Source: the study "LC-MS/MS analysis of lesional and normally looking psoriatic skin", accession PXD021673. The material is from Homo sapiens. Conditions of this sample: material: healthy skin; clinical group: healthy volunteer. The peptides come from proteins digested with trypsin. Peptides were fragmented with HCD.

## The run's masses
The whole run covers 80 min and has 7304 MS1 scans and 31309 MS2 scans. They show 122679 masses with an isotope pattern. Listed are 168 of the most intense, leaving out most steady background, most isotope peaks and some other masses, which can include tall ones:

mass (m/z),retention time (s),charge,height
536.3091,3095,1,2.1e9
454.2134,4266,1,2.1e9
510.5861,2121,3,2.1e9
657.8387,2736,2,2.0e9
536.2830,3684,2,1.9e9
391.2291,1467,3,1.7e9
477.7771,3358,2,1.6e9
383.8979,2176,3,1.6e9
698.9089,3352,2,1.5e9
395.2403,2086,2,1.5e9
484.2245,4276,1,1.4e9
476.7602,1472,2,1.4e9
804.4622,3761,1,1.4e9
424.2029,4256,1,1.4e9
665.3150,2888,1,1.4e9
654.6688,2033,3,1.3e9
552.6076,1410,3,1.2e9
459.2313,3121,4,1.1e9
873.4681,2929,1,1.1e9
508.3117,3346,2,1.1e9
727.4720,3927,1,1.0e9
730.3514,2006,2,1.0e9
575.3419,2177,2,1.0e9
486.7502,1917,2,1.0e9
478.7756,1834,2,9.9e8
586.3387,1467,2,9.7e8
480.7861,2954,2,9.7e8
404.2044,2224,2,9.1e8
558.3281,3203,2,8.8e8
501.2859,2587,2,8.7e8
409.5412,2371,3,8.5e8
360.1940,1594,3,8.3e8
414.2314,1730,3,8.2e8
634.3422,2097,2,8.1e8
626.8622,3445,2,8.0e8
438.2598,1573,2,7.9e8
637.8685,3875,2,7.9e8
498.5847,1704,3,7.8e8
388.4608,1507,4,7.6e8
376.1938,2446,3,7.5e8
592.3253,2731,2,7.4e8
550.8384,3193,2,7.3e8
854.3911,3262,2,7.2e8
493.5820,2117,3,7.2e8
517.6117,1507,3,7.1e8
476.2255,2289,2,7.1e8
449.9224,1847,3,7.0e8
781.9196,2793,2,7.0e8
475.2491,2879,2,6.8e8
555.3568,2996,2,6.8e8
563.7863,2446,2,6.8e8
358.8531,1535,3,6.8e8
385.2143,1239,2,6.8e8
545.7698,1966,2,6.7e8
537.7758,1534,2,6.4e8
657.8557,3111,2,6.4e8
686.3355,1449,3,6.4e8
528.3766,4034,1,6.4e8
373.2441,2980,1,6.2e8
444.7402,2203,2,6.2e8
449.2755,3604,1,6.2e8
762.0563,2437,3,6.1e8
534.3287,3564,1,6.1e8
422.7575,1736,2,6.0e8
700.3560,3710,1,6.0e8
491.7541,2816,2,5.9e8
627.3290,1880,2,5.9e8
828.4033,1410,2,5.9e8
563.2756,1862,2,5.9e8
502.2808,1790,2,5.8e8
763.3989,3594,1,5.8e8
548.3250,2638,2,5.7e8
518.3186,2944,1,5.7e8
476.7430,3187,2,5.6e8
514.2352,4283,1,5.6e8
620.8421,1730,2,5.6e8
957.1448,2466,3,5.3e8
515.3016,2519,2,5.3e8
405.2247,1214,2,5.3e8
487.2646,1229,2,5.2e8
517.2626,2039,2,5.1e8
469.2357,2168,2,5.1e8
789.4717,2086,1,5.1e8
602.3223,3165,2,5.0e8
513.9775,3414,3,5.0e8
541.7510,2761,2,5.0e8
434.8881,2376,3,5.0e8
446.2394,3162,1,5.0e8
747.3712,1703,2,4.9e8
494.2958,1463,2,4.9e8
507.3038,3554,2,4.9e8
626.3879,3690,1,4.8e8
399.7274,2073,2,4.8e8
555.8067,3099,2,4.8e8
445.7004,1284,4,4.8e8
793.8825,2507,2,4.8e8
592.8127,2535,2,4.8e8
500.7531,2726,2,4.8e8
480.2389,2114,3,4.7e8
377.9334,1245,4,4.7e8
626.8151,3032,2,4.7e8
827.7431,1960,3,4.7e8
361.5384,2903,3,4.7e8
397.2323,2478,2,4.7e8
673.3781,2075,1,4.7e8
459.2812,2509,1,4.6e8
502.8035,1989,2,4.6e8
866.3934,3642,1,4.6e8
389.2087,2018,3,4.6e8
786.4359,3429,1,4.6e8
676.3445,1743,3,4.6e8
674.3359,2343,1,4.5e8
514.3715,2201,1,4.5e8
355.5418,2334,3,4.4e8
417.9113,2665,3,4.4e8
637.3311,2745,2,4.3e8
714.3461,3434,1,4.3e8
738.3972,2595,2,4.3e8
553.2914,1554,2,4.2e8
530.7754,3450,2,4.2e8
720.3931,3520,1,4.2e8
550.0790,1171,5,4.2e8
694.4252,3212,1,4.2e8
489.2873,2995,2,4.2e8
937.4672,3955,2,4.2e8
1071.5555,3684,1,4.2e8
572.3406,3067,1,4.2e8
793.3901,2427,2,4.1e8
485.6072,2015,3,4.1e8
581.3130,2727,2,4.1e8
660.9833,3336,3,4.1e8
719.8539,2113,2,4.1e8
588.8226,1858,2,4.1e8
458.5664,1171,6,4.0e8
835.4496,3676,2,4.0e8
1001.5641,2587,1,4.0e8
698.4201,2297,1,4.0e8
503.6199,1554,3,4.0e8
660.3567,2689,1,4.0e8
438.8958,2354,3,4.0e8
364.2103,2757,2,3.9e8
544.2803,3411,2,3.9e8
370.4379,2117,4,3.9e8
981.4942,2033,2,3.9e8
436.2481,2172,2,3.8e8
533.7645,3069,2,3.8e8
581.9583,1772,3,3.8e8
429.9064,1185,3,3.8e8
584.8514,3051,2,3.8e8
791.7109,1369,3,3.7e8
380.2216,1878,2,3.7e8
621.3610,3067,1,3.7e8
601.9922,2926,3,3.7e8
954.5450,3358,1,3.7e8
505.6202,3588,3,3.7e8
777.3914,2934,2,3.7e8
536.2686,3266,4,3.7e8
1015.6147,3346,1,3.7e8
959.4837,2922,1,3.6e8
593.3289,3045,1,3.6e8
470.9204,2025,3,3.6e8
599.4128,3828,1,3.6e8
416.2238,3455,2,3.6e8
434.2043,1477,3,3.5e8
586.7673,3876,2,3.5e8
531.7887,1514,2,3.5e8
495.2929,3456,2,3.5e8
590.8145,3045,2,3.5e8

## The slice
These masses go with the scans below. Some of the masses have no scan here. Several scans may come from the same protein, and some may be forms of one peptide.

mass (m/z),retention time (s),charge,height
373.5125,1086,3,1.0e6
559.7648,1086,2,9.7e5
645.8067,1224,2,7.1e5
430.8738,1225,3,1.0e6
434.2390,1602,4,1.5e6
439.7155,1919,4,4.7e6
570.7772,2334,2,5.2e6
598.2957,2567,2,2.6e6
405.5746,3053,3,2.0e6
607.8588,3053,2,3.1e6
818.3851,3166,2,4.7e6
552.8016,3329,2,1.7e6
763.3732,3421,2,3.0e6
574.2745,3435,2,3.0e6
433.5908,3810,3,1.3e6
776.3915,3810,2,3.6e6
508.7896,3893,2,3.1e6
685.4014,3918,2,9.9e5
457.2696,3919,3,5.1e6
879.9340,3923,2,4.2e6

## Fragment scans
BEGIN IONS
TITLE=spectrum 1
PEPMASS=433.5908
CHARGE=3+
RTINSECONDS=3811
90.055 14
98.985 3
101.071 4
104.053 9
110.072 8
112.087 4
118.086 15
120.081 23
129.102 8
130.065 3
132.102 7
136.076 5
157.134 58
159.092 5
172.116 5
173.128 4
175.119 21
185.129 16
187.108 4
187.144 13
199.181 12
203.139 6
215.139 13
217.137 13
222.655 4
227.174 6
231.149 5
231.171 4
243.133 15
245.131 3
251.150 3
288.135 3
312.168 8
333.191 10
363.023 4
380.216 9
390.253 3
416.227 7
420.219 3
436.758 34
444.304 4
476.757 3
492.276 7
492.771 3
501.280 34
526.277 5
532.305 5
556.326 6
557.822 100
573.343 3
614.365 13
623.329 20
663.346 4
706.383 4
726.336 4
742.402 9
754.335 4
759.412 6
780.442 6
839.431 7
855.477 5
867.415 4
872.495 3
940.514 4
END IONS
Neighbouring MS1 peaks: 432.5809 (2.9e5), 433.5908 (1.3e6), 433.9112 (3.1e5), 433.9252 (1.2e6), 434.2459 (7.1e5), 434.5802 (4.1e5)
Annotation:
| m/z | ion |
|---|---|
| 112.09 | immonium R-NH3 |
| 157.13 | a2 |
| 159.09 | immonium W |
| 175.12 | y1 |
| 185.13 | b2 |
| 199.18 | int. LL-CO |
| 215.14 | int. LE-CO |
| 222.66 | y3^2+ |
| 227.17 | int. LL |
| 243.13 | int. LE |
| 380.22 | y5^2+ |
| 436.76 | y6^2+ |
| 444.30 | y3 |
| 492.28 | y7-H2O^2+ |
| 492.77 | y7-NH3^2+ |
| 501.28 | y7^2+ |
| 556.33 | y4-NH3 |
| 557.82 | y8^2+ |
| 573.34 | y4 |
| 614.37 | y9^2+ |
| 742.40 | y5-NH3 |
Proposed peptides: {"ALLELWELRR": "99%"}

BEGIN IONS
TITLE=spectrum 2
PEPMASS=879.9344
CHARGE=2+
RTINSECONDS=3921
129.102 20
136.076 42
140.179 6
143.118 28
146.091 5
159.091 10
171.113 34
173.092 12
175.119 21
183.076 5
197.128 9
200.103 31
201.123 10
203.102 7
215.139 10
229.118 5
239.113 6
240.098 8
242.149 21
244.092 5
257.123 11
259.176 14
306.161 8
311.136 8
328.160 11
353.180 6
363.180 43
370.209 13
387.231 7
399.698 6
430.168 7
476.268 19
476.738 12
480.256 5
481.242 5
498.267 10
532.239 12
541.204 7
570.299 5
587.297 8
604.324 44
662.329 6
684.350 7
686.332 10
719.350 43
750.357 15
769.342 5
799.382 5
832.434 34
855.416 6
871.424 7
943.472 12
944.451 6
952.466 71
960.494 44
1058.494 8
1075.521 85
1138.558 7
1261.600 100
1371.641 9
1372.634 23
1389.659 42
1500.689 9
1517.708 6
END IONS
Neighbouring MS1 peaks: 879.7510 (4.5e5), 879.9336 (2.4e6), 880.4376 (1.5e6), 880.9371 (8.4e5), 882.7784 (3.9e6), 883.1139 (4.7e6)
Annotation:
| m/z | ion |
|---|---|
| 143.12 | a2 |
| 159.09 | immonium W |
| 171.11 | b2 |
| 175.12 | y1 |
| 200.10 | int. AQ |
| 201.12 | int. LD-CO |
| 229.12 | int. LD |
| 242.15 | b3 |
| 244.09 | int. DQ |
| 257.12 | int. QQ |
| 306.16 | y2 |
| 328.16 | int. AQQ |
| 353.18 | b4-NH3 |
| 363.18 | y3 |
| 370.21 | b4 |
| 476.27 | y4 |
| 480.26 | b5-H2O |
| 481.24 | b5-NH3 |
| 498.27 | b5 |
| 587.30 | y5-NH3 |
| 604.32 | y5 |
| 684.35 | b6 |
| 686.33 | y11-H2O^2+ |
| 719.35 | y6 |
| 750.36 | y12-H2O^2+ |
| 832.43 | y7 |
| 871.42 | p-NH3^2+ |
| 943.47 | y8-NH3 |
| 960.49 | y8 |
| 1058.49 | y9-NH3 |
| 1075.52 | y9 |
| 1261.60 | y10 |
| 1371.64 | y11-H2O |
| 1372.63 | y11-NH3 |
| 1389.66 | y11 |
| 1500.69 | y12-NH3 |
| 1517.71 | y12 |
Proposed peptides: {"GLAQQWDQLDQLGMR": "99%"}

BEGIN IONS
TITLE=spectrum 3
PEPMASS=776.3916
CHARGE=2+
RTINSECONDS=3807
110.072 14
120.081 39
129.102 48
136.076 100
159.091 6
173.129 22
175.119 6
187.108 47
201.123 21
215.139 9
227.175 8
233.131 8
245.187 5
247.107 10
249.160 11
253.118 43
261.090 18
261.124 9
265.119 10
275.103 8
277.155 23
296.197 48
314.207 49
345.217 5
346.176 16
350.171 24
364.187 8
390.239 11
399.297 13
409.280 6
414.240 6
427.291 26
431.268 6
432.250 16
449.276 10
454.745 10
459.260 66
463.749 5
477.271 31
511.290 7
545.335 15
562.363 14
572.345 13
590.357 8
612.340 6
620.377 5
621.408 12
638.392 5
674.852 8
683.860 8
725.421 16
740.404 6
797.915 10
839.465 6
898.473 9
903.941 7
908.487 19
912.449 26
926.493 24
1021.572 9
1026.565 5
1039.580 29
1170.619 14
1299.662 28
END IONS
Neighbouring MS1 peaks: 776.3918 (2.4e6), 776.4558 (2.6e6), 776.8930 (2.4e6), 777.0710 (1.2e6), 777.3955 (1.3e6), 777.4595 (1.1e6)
Annotation:
| m/z | ion |
|---|---|
| 136.08 | immonium Y |
| 253.12 | y2 |
| 454.75 | b10-H2O^2+ |
| 463.75 | b10^2+ |
| 511.29 | b11-H2O^2+ |
| 612.34 | b6 |
| 725.42 | b7 |
| 839.47 | b9 |
| 908.49 | b10-H2O |
| 926.49 | b10 |
| 1021.57 | b11-H2O |
| 1039.58 | b11 |
| 1170.62 | b12 |
| 1299.66 | b13 |
Proposed peptides: {"SGEKPLLGGSLMEYA": "99%"}

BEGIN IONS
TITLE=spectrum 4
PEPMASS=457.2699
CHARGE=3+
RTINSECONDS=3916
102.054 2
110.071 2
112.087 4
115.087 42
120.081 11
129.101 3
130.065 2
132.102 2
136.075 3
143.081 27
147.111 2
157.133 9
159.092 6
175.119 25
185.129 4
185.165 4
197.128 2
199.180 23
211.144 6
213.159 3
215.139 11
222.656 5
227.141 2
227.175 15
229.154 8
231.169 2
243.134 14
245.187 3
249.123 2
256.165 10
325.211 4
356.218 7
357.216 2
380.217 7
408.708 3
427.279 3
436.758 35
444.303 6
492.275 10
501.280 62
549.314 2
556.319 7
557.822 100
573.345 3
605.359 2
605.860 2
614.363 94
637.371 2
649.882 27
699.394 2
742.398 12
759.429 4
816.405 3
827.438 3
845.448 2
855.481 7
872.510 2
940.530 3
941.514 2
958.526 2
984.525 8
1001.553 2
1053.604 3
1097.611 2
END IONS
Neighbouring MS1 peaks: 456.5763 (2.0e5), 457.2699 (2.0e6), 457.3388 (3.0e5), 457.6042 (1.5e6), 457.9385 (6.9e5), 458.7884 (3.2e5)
Against scan 1, this peptide measures about 71.04 Da heavier. Recurring here: that scan's y3, y3^2+, y4, y5^2+, y6^2+, y7^2+, y8^2+ and y9^2+. Shifted by that mass: that scan's b2 to 256.17 (b3 here).
Annotation:
| m/z | ion |
|---|---|
| 102.05 | immonium E |
| 112.09 | immonium R-NH3 |
| 115.09 | a2 |
| 143.08 | b2 |
| 157.13 | int. AL-CO |
| 159.09 | immonium W |
| 175.12 | y1 |
| 185.13 | int. AL |
| 199.18 | int. LL-CO |
| 215.14 | int. LE-CO |
| 222.66 | y3^2+ |
| 227.18 | int. LL |
| 243.13 | int. LE |
| 256.17 | b3 |
| 356.22 | int. LLE |
| 380.22 | y5^2+ |
| 427.28 | y3-NH3 |
| 436.76 | y6^2+ |
| 444.30 | y3 |
| 492.28 | y7-H2O^2+ |
| 501.28 | y7^2+ |
| 549.31 | y8-NH3^2+ |
| 556.32 | y4-NH3 |
| 557.82 | y8^2+ |
| 573.35 | y4 |
| 605.36 | y9-H2O^2+ |
| 605.86 | y9-H2O^2+ iso1 |
| 614.36 | y9^2+ |
| 649.88 | y10^2+ |
| 742.40 | y5-NH3 |
| 759.43 | y5 |
| 855.48 | y6-NH3 |
| 872.51 | y6 |
| 984.53 | y7-NH3 |
| 1001.55 | y7 |
| 1097.61 | y8-NH3 |
Proposed peptides: {"AALLELWELRR": "99%"}

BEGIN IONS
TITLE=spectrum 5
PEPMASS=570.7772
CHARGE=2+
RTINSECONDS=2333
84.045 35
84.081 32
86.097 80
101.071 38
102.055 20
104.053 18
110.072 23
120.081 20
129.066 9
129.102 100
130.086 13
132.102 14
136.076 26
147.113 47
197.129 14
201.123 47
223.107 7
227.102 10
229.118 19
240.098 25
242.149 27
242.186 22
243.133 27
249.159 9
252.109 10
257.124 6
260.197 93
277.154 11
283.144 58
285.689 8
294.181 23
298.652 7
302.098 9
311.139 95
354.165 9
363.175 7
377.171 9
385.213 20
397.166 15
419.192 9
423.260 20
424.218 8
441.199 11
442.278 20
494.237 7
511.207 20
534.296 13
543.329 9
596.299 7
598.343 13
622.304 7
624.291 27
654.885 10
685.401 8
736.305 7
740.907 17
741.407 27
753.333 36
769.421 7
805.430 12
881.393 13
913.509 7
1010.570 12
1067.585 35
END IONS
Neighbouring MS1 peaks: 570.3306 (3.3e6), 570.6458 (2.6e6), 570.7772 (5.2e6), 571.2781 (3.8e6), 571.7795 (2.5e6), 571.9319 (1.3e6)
Annotation:
| m/z | ion |
|---|---|
| 84.05 | immonium E-H2O |
| 86.10 | immonium L/I |
| 101.07 | immonium Q |
| 102.06 | immonium E |
| 104.05 | immonium M |
| 110.07 | immonium H |
| 132.10 | y1 |
| 242.15 | y2-H2O |
| 243.13 | y2-NH3 |
| 377.17 | b6^2+ |
| 397.17 | b3 |
| 441.20 | b7^2+ |
| 494.24 | int. HNLE |
| 511.21 | b4 |
| 596.30 | a5 |
| 624.29 | b5 |
| 736.31 | b6-NH3 |
| 753.33 | b6 |
| 881.39 | b7 |
Proposed peptides: {"MQHNLEQQI": "99%"}

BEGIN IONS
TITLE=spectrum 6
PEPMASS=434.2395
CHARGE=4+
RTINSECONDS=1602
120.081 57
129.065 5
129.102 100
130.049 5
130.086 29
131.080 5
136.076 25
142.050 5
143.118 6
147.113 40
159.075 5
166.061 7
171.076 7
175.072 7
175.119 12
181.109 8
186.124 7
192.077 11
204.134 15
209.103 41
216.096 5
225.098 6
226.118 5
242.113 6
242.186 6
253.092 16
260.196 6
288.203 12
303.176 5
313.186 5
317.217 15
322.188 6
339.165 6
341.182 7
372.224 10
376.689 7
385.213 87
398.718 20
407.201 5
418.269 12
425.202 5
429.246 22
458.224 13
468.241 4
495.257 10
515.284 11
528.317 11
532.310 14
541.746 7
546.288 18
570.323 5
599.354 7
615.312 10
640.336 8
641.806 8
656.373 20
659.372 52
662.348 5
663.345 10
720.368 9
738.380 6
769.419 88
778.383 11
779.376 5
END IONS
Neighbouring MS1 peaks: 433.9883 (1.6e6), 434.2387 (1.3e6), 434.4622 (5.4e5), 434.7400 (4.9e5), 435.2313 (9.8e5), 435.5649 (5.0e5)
Annotation:
| m/z | ion |
|---|---|
| 120.08 | immonium F |
| 129.10 | y1-H2O |
| 130.09 | y1-NH3 |
| 147.11 | y1 |
| 242.19 | b2 |
| 260.20 | y2 |
| 317.22 | y3 |
| 418.27 | y4 |
| 515.28 | y5-NH3 |
| 532.31 | y5 |
| 662.35 | y6-NH3 |
| 663.35 | y6-NH3 iso1 |
Proposed peptides: {"LKEANKQQNFNTGIK selected as M+1": "90%"}

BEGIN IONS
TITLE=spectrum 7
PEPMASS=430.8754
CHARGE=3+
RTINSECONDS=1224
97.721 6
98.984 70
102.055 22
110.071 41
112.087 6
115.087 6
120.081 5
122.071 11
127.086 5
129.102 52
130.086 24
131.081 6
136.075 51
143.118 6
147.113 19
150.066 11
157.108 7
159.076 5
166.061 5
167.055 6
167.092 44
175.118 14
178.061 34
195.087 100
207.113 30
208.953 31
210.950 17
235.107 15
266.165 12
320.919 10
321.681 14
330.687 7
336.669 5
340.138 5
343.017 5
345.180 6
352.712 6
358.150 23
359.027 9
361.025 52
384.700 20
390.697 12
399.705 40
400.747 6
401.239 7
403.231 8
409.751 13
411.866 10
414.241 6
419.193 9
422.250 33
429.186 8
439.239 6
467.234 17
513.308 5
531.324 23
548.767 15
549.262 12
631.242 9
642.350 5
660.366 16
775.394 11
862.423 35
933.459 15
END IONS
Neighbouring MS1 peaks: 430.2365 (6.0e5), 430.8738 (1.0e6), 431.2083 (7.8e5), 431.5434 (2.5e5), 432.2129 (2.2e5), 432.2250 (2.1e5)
Annotation:
| m/z | ion |
|---|---|
| 102.06 | immonium E |
| 110.07 | immonium H |
| 112.09 | immonium R-NH3 |
| 129.10 | y1-H2O |
| 130.09 | y1-NH3 |
| 131.08 | int. AS-CO |
| 136.08 | immonium Y |
| 147.11 | y1 |
| 159.08 | int. AS |
| 167.09 | a2 |
| 195.09 | b2 |
| 207.11 | int. YA-CO |
| 235.11 | int. YA |
| 266.17 | y4^2+ |
| 321.68 | y5-H2O^2+ |
| 330.69 | y5^2+ |
| 340.14 | b3-H2O |
| 358.15 | b3 |
| 411.87 | y10^3+ |
| 414.24 | y3-H2O |
| 429.19 | b4 |
| 467.23 | y8^2+ |
| 513.31 | y4-H2O |
| 531.32 | y4 |
| 548.77 | y9^2+ |
| 631.24 | b6 |
| 642.35 | y5-H2O |
| 660.37 | y5 |
| 775.39 | y6 |
| 862.42 | y7 |
| 933.46 | y8 |
Proposed peptides: {"GHYASDEVREK": "99%"}

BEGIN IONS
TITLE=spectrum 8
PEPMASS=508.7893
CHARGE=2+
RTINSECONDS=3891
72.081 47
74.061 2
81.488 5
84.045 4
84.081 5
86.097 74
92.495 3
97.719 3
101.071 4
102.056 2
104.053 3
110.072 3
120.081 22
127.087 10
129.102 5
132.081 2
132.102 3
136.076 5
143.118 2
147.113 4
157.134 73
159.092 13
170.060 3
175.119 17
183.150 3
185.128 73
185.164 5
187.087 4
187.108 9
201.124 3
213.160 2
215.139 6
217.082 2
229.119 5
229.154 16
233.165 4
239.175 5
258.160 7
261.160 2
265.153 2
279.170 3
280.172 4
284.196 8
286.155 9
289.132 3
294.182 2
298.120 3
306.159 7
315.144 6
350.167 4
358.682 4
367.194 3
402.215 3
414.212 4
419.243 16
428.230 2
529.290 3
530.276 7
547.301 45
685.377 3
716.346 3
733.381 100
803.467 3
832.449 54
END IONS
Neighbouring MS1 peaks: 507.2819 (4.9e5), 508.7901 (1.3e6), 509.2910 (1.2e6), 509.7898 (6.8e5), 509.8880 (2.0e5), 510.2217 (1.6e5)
Annotation:
| m/z | ion |
|---|---|
| 72.08 | immonium V |
| 84.05 | immonium Q-NH3 |
| 86.10 | immonium L/I |
| 101.07 | immonium Q |
| 104.05 | immonium M |
| 157.13 | a2 |
| 159.09 | immonium W |
| 175.12 | y1 |
| 185.13 | b2 |
| 185.16 | int. LV-CO |
| 213.16 | int. LV |
| 258.16 | int. VW-CO |
| 284.20 | b3 |
| 286.16 | int. VW |
| 289.13 | y2-NH3 |
| 306.16 | y2 |
| 315.14 | int. WQ |
| 358.68 | y5-NH3^2+ |
| 367.19 | y5^2+ |
| 402.22 | y3-NH3 |
| 414.21 | int. VWQ |
| 419.24 | y3 |
| 428.23 | int. WQL |
| 529.29 | y4-H2O |
| 530.28 | y4-NH3 |
| 547.30 | y4 |
| 733.38 | y5 |
| 832.45 | y6 |
Proposed peptides: {"ALVWQLMR": "99%"}

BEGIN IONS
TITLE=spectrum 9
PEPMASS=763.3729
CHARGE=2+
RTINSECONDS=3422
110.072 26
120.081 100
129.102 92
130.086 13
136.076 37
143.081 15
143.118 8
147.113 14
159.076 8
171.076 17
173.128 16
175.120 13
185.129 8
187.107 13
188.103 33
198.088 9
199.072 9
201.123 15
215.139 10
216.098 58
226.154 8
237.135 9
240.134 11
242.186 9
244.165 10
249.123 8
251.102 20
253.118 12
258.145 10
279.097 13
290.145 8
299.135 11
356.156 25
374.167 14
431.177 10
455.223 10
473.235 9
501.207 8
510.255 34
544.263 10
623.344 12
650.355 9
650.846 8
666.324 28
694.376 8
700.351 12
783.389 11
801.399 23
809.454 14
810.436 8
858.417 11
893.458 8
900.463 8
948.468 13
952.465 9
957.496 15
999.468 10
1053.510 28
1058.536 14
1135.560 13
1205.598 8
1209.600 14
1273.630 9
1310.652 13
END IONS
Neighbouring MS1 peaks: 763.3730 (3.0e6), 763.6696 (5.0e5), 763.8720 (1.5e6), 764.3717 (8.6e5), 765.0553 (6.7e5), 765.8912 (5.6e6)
Annotation:
| m/z | ion |
|---|---|
| 120.08 | immonium F |
| 159.08 | int. TG |
| 173.13 | int. VT-CO |
| 185.13 | int. AL |
| 188.10 | a2 |
| 198.09 | b2-H2O |
| 199.07 | b2-NH3 |
| 201.12 | int. VT |
| 216.10 | b2 |
| 240.13 | int. KE-H2O |
| 242.19 | int. LK |
| 253.12 | y2 |
| 258.15 | int. KE |
| 299.14 | b3-H2O |
| 356.16 | b4-H2O |
| 374.17 | b4 |
| 431.18 | int. TEEA |
| 455.22 | b5-H2O |
| 473.24 | b5 |
| 510.26 | y4 |
| 623.34 | y5 |
| 694.38 | y6 |
| 952.47 | y8 |
| 999.47 | b10-NH3 |
| 1053.51 | y9 |
| 1135.56 | y10-NH3 |
| 1209.60 | y11 |
| 1273.63 | b12 |
| 1310.65 | y12 |
Proposed peptides: {"NTTGVTEEALKEFS": "99%"}

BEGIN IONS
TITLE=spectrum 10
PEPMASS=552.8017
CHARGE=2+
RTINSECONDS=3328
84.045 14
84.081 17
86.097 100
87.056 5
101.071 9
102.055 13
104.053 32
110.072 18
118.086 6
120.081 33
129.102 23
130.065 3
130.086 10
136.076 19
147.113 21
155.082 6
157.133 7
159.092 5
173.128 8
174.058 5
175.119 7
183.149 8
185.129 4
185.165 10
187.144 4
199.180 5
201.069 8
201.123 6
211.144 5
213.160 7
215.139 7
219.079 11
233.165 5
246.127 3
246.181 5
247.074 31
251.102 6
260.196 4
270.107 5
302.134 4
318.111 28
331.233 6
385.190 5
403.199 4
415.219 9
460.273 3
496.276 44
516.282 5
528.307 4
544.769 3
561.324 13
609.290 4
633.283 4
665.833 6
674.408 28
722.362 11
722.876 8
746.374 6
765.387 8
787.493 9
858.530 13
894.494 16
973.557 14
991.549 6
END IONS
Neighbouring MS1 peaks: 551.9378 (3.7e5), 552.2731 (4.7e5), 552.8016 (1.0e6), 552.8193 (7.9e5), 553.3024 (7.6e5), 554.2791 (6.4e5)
Annotation:
| m/z | ion |
|---|---|
| 84.05 | immonium E-H2O |
| 84.08 | immonium K-NH3 |
| 86.10 | immonium L/I |
| 102.06 | immonium E |
| 104.05 | immonium M |
| 129.10 | y1-H2O |
| 130.09 | y1-NH3 |
| 147.11 | y1 |
| 157.13 | int. AI-CO |
| 185.13 | int. AI |
| 187.14 | int. LT-CO |
| 215.14 | int. LT |
| 219.08 | a2 |
| 247.07 | b2 |
| 260.20 | y2 |
| 302.13 | int. TEA |
| 318.11 | b3 |
| 331.23 | y3 |
| 415.22 | int. LTEA |
| 460.27 | y4 |
| 561.32 | y5 |
| 674.41 | y6 |
| 787.49 | y7 |
| 858.53 | y8 |
| 973.56 | y9 |
Proposed peptides: {"MDAILTEAIK": "99%"}

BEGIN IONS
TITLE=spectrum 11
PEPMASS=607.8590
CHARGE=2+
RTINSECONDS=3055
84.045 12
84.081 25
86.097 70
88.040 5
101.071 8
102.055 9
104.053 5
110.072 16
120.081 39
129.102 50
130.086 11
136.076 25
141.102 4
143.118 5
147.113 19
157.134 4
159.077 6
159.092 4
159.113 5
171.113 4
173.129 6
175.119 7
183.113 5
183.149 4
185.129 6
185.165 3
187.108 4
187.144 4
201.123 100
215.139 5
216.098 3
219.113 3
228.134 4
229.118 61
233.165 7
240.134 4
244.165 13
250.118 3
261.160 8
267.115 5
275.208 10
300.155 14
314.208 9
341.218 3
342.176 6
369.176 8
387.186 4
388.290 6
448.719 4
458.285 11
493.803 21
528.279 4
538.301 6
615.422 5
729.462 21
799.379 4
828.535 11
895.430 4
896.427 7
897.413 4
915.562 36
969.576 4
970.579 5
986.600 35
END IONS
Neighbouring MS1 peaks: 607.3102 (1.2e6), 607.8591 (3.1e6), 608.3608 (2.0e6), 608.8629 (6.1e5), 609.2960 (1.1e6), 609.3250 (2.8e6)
Annotation:
| m/z | ion |
|---|---|
| 84.08 | immonium K-NH3 |
| 86.10 | immonium L/I |
| 88.04 | a1 |
| 129.10 | y1-H2O |
| 130.09 | y1-NH3 |
| 147.11 | y1 |
| 157.13 | int. LA-CO |
| 159.08 | int. AS |
| 159.11 | int. SV-CO |
| 185.13 | int. LA |
| 187.11 | int. SV |
| 201.12 | a2 |
| 228.13 | int. NL |
| 229.12 | b2 |
| 275.21 | y2 |
| 300.16 | b3 |
| 341.22 | int. NLL |
| 342.18 | int. NNL |
| 369.18 | b4-H2O |
| 387.19 | b4 |
| 388.29 | y3 |
| 458.29 | y8^2+ |
| 493.80 | y9^2+ |
| 615.42 | y5 |
| 729.46 | y6 |
| 828.54 | y7 |
| 915.56 | y8 |
| 969.58 | y9-NH3 |
| 970.58 | y9-NH3 iso1 |
| 986.60 | y9 |
Proposed peptides: {"DLASVNNLLKK": "99%"}

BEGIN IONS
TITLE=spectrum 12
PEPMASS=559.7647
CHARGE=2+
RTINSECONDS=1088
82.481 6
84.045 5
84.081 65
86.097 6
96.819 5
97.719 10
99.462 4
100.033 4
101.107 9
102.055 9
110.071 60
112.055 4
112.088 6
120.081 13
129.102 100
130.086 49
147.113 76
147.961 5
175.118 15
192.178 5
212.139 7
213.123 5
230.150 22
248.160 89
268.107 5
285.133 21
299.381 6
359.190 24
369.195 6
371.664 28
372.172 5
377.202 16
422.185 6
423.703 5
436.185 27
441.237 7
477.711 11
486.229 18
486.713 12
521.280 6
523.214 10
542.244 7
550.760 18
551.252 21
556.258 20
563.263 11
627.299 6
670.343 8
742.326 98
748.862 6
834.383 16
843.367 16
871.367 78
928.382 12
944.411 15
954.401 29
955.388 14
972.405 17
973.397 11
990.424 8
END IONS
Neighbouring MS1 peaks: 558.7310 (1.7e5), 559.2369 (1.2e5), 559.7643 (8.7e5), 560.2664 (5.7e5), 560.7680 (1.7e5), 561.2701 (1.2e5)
Annotation:
| m/z | ion |
|---|---|
| 84.05 | immonium E-H2O |
| 84.08 | immonium K-NH3 |
| 101.11 | immonium K |
| 102.06 | immonium E |
| 110.07 | immonium H |
| 112.09 | immonium R-NH3 |
| 120.08 | immonium F |
| 129.10 | y1-H2O |
| 130.09 | y1-NH3 |
| 147.11 | y1 |
| 230.15 | y2-H2O |
| 248.16 | y2 |
| 285.13 | b2 |
| 359.19 | y3-H2O |
| 371.66 | b6^2+ |
| 377.20 | y3 |
| 436.19 | b7^2+ |
| 441.24 | b3 |
| 477.71 | b8-H2O^2+ |
| 486.23 | y8^2+ |
| 486.71 | b8^2+ |
| 550.76 | p-H2O^2+ |
| 551.25 | p-NH3^2+ |
| 556.26 | b4 |
| 563.26 | y5 |
| 627.30 | b5 |
| 742.33 | b6 |
| 834.38 | y7 |
| 843.37 | a7 |
| 871.37 | b7 |
| 954.40 | b8-H2O |
| 955.39 | b8-NH3 |
| 972.41 | b8 |
Proposed peptides: {"FHRDADETK": "99%"}

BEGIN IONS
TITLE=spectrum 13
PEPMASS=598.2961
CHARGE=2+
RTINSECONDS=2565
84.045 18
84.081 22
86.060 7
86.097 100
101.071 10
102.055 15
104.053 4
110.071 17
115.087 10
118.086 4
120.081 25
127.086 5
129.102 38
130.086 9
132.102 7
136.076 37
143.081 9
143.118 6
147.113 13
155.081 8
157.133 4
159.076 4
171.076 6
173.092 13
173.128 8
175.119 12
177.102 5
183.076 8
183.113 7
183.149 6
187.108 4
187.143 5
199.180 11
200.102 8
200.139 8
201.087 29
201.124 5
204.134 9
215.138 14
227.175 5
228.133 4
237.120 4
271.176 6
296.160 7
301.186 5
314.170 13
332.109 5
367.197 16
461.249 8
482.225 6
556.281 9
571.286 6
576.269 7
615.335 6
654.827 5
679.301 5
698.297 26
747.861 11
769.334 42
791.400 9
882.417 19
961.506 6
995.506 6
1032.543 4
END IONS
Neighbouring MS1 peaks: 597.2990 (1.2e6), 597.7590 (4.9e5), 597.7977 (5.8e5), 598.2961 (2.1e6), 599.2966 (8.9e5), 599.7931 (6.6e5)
Annotation:
| m/z | ion |
|---|---|
| 84.05 | immonium E-H2O |
| 84.08 | immonium K-NH3 |
| 86.10 | immonium L/I |
| 102.06 | a1 |
| 129.10 | y1-H2O |
| 130.09 | y1-NH3 |
| 136.08 | immonium Y |
| 147.11 | y1 |
| 159.08 | int. AS |
| 173.09 | a2 |
| 183.08 | b2-H2O |
| 187.11 | y2-NH3 |
| 199.18 | int. LL-CO |
| 201.09 | b2 |
| 204.13 | y2 |
| 227.18 | int. LL |
| 296.16 | b3-H2O |
| 314.17 | b3 |
| 332.11 | int. SED |
| 367.20 | y3 |
| 482.23 | y4 |
| 698.30 | y6 |
| 769.33 | y7 |
| 882.42 | y8 |
| 995.51 | y9 |
Proposed peptides: {"EALLASEDYGK": "99%"}

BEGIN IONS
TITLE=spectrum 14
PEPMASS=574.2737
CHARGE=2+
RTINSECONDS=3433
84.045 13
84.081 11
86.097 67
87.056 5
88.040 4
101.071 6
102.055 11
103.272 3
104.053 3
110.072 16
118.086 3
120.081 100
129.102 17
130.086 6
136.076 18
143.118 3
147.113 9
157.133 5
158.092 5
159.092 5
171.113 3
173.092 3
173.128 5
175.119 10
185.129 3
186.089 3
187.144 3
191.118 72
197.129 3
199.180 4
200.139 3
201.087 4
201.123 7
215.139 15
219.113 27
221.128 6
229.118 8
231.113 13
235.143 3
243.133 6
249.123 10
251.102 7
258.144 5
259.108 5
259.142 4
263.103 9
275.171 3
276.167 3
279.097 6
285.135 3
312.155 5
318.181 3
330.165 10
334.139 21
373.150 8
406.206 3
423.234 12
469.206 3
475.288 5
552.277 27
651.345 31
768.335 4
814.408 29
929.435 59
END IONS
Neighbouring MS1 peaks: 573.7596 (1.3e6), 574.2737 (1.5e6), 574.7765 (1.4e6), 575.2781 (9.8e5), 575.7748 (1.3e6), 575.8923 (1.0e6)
Annotation:
| m/z | ion |
|---|---|
| 84.05 | immonium E-H2O |
| 88.04 | immonium D |
| 102.06 | immonium E |
| 120.08 | immonium F |
| 136.08 | immonium Y |
| 158.09 | y1-NH3 |
| 175.12 | y1 |
| 191.12 | a2 |
| 201.12 | int. VE-CO |
| 219.11 | b2 |
| 221.13 | int. FT-CO |
| 229.12 | int. VE |
| 231.11 | int. FT-H2O |
| 249.12 | int. FT |
| 251.10 | int. DY-CO |
| 259.14 | y2-NH3 |
| 263.10 | int. FD |
| 276.17 | y2 |
| 279.10 | int. DY |
| 334.14 | b3 |
| 406.21 | y3-NH3 |
| 423.23 | y3 |
| 552.28 | y4 |
| 651.35 | y5 |
| 814.41 | y6 |
| 929.44 | y7 |
Proposed peptides: {"AFDYVEFTR": "99%"}

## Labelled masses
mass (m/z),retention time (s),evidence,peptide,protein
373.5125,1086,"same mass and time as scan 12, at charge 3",FHRDADETK,SPTAN1
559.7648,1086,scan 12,FHRDADETK,SPTAN1
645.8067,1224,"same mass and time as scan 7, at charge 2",GHYASDEVREK,SPTAN1
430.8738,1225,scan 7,GHYASDEVREK,SPTAN1
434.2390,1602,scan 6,LKEANKQQNFNTGIK selected as M+1,SPTAN1
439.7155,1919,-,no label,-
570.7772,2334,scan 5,MQHNLEQQI,SPTAN1 (or a close relative)
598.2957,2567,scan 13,EALLASEDYGK,SPTAN1
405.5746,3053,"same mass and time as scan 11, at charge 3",DLASVNNLLKK,SPTAN1
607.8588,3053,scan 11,DLASVNNLLKK,SPTAN1
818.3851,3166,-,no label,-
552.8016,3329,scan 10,MDAILTEAIK,HP1BP3
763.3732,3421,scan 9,NTTGVTEEALKEFS,SPTAN1
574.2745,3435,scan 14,AFDYVEFTR,SPTAN1
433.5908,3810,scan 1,ALLELWELRR,SPTAN1
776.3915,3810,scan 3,SGEKPLLGGSLMEYA,HP1BP3
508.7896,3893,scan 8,ALVWQLMR,PLS3 (or a close relative)
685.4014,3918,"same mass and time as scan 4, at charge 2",AALLELWELRR,SPTAN1
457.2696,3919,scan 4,AALLELWELRR,SPTAN1
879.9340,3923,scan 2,GLAQQWDQLDQLGMR,SPTAN1

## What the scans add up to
- Scans 1, 2, 4, 5, 6, 7, 9, 11, 12, 13 and 14: 11 peptides of Spectrin alpha chain, non-erythrocytic 1 (SPTAN1, Q13813). These scans cover residues 431-441, 450-460, 1238-1246, 1654-1668, 1678-1699, 2289-2312, 2316-2329 and 2459-2467 of its 2472 residues. 1 of the peptides could also come from a close relative.
- Scans 3 and 10: 2 peptides of Heterochromatin protein 1-binding protein 3 (HP1BP3, Q5SSJ5). These scans cover residues 161-170 and 331-345 of its 553 residues.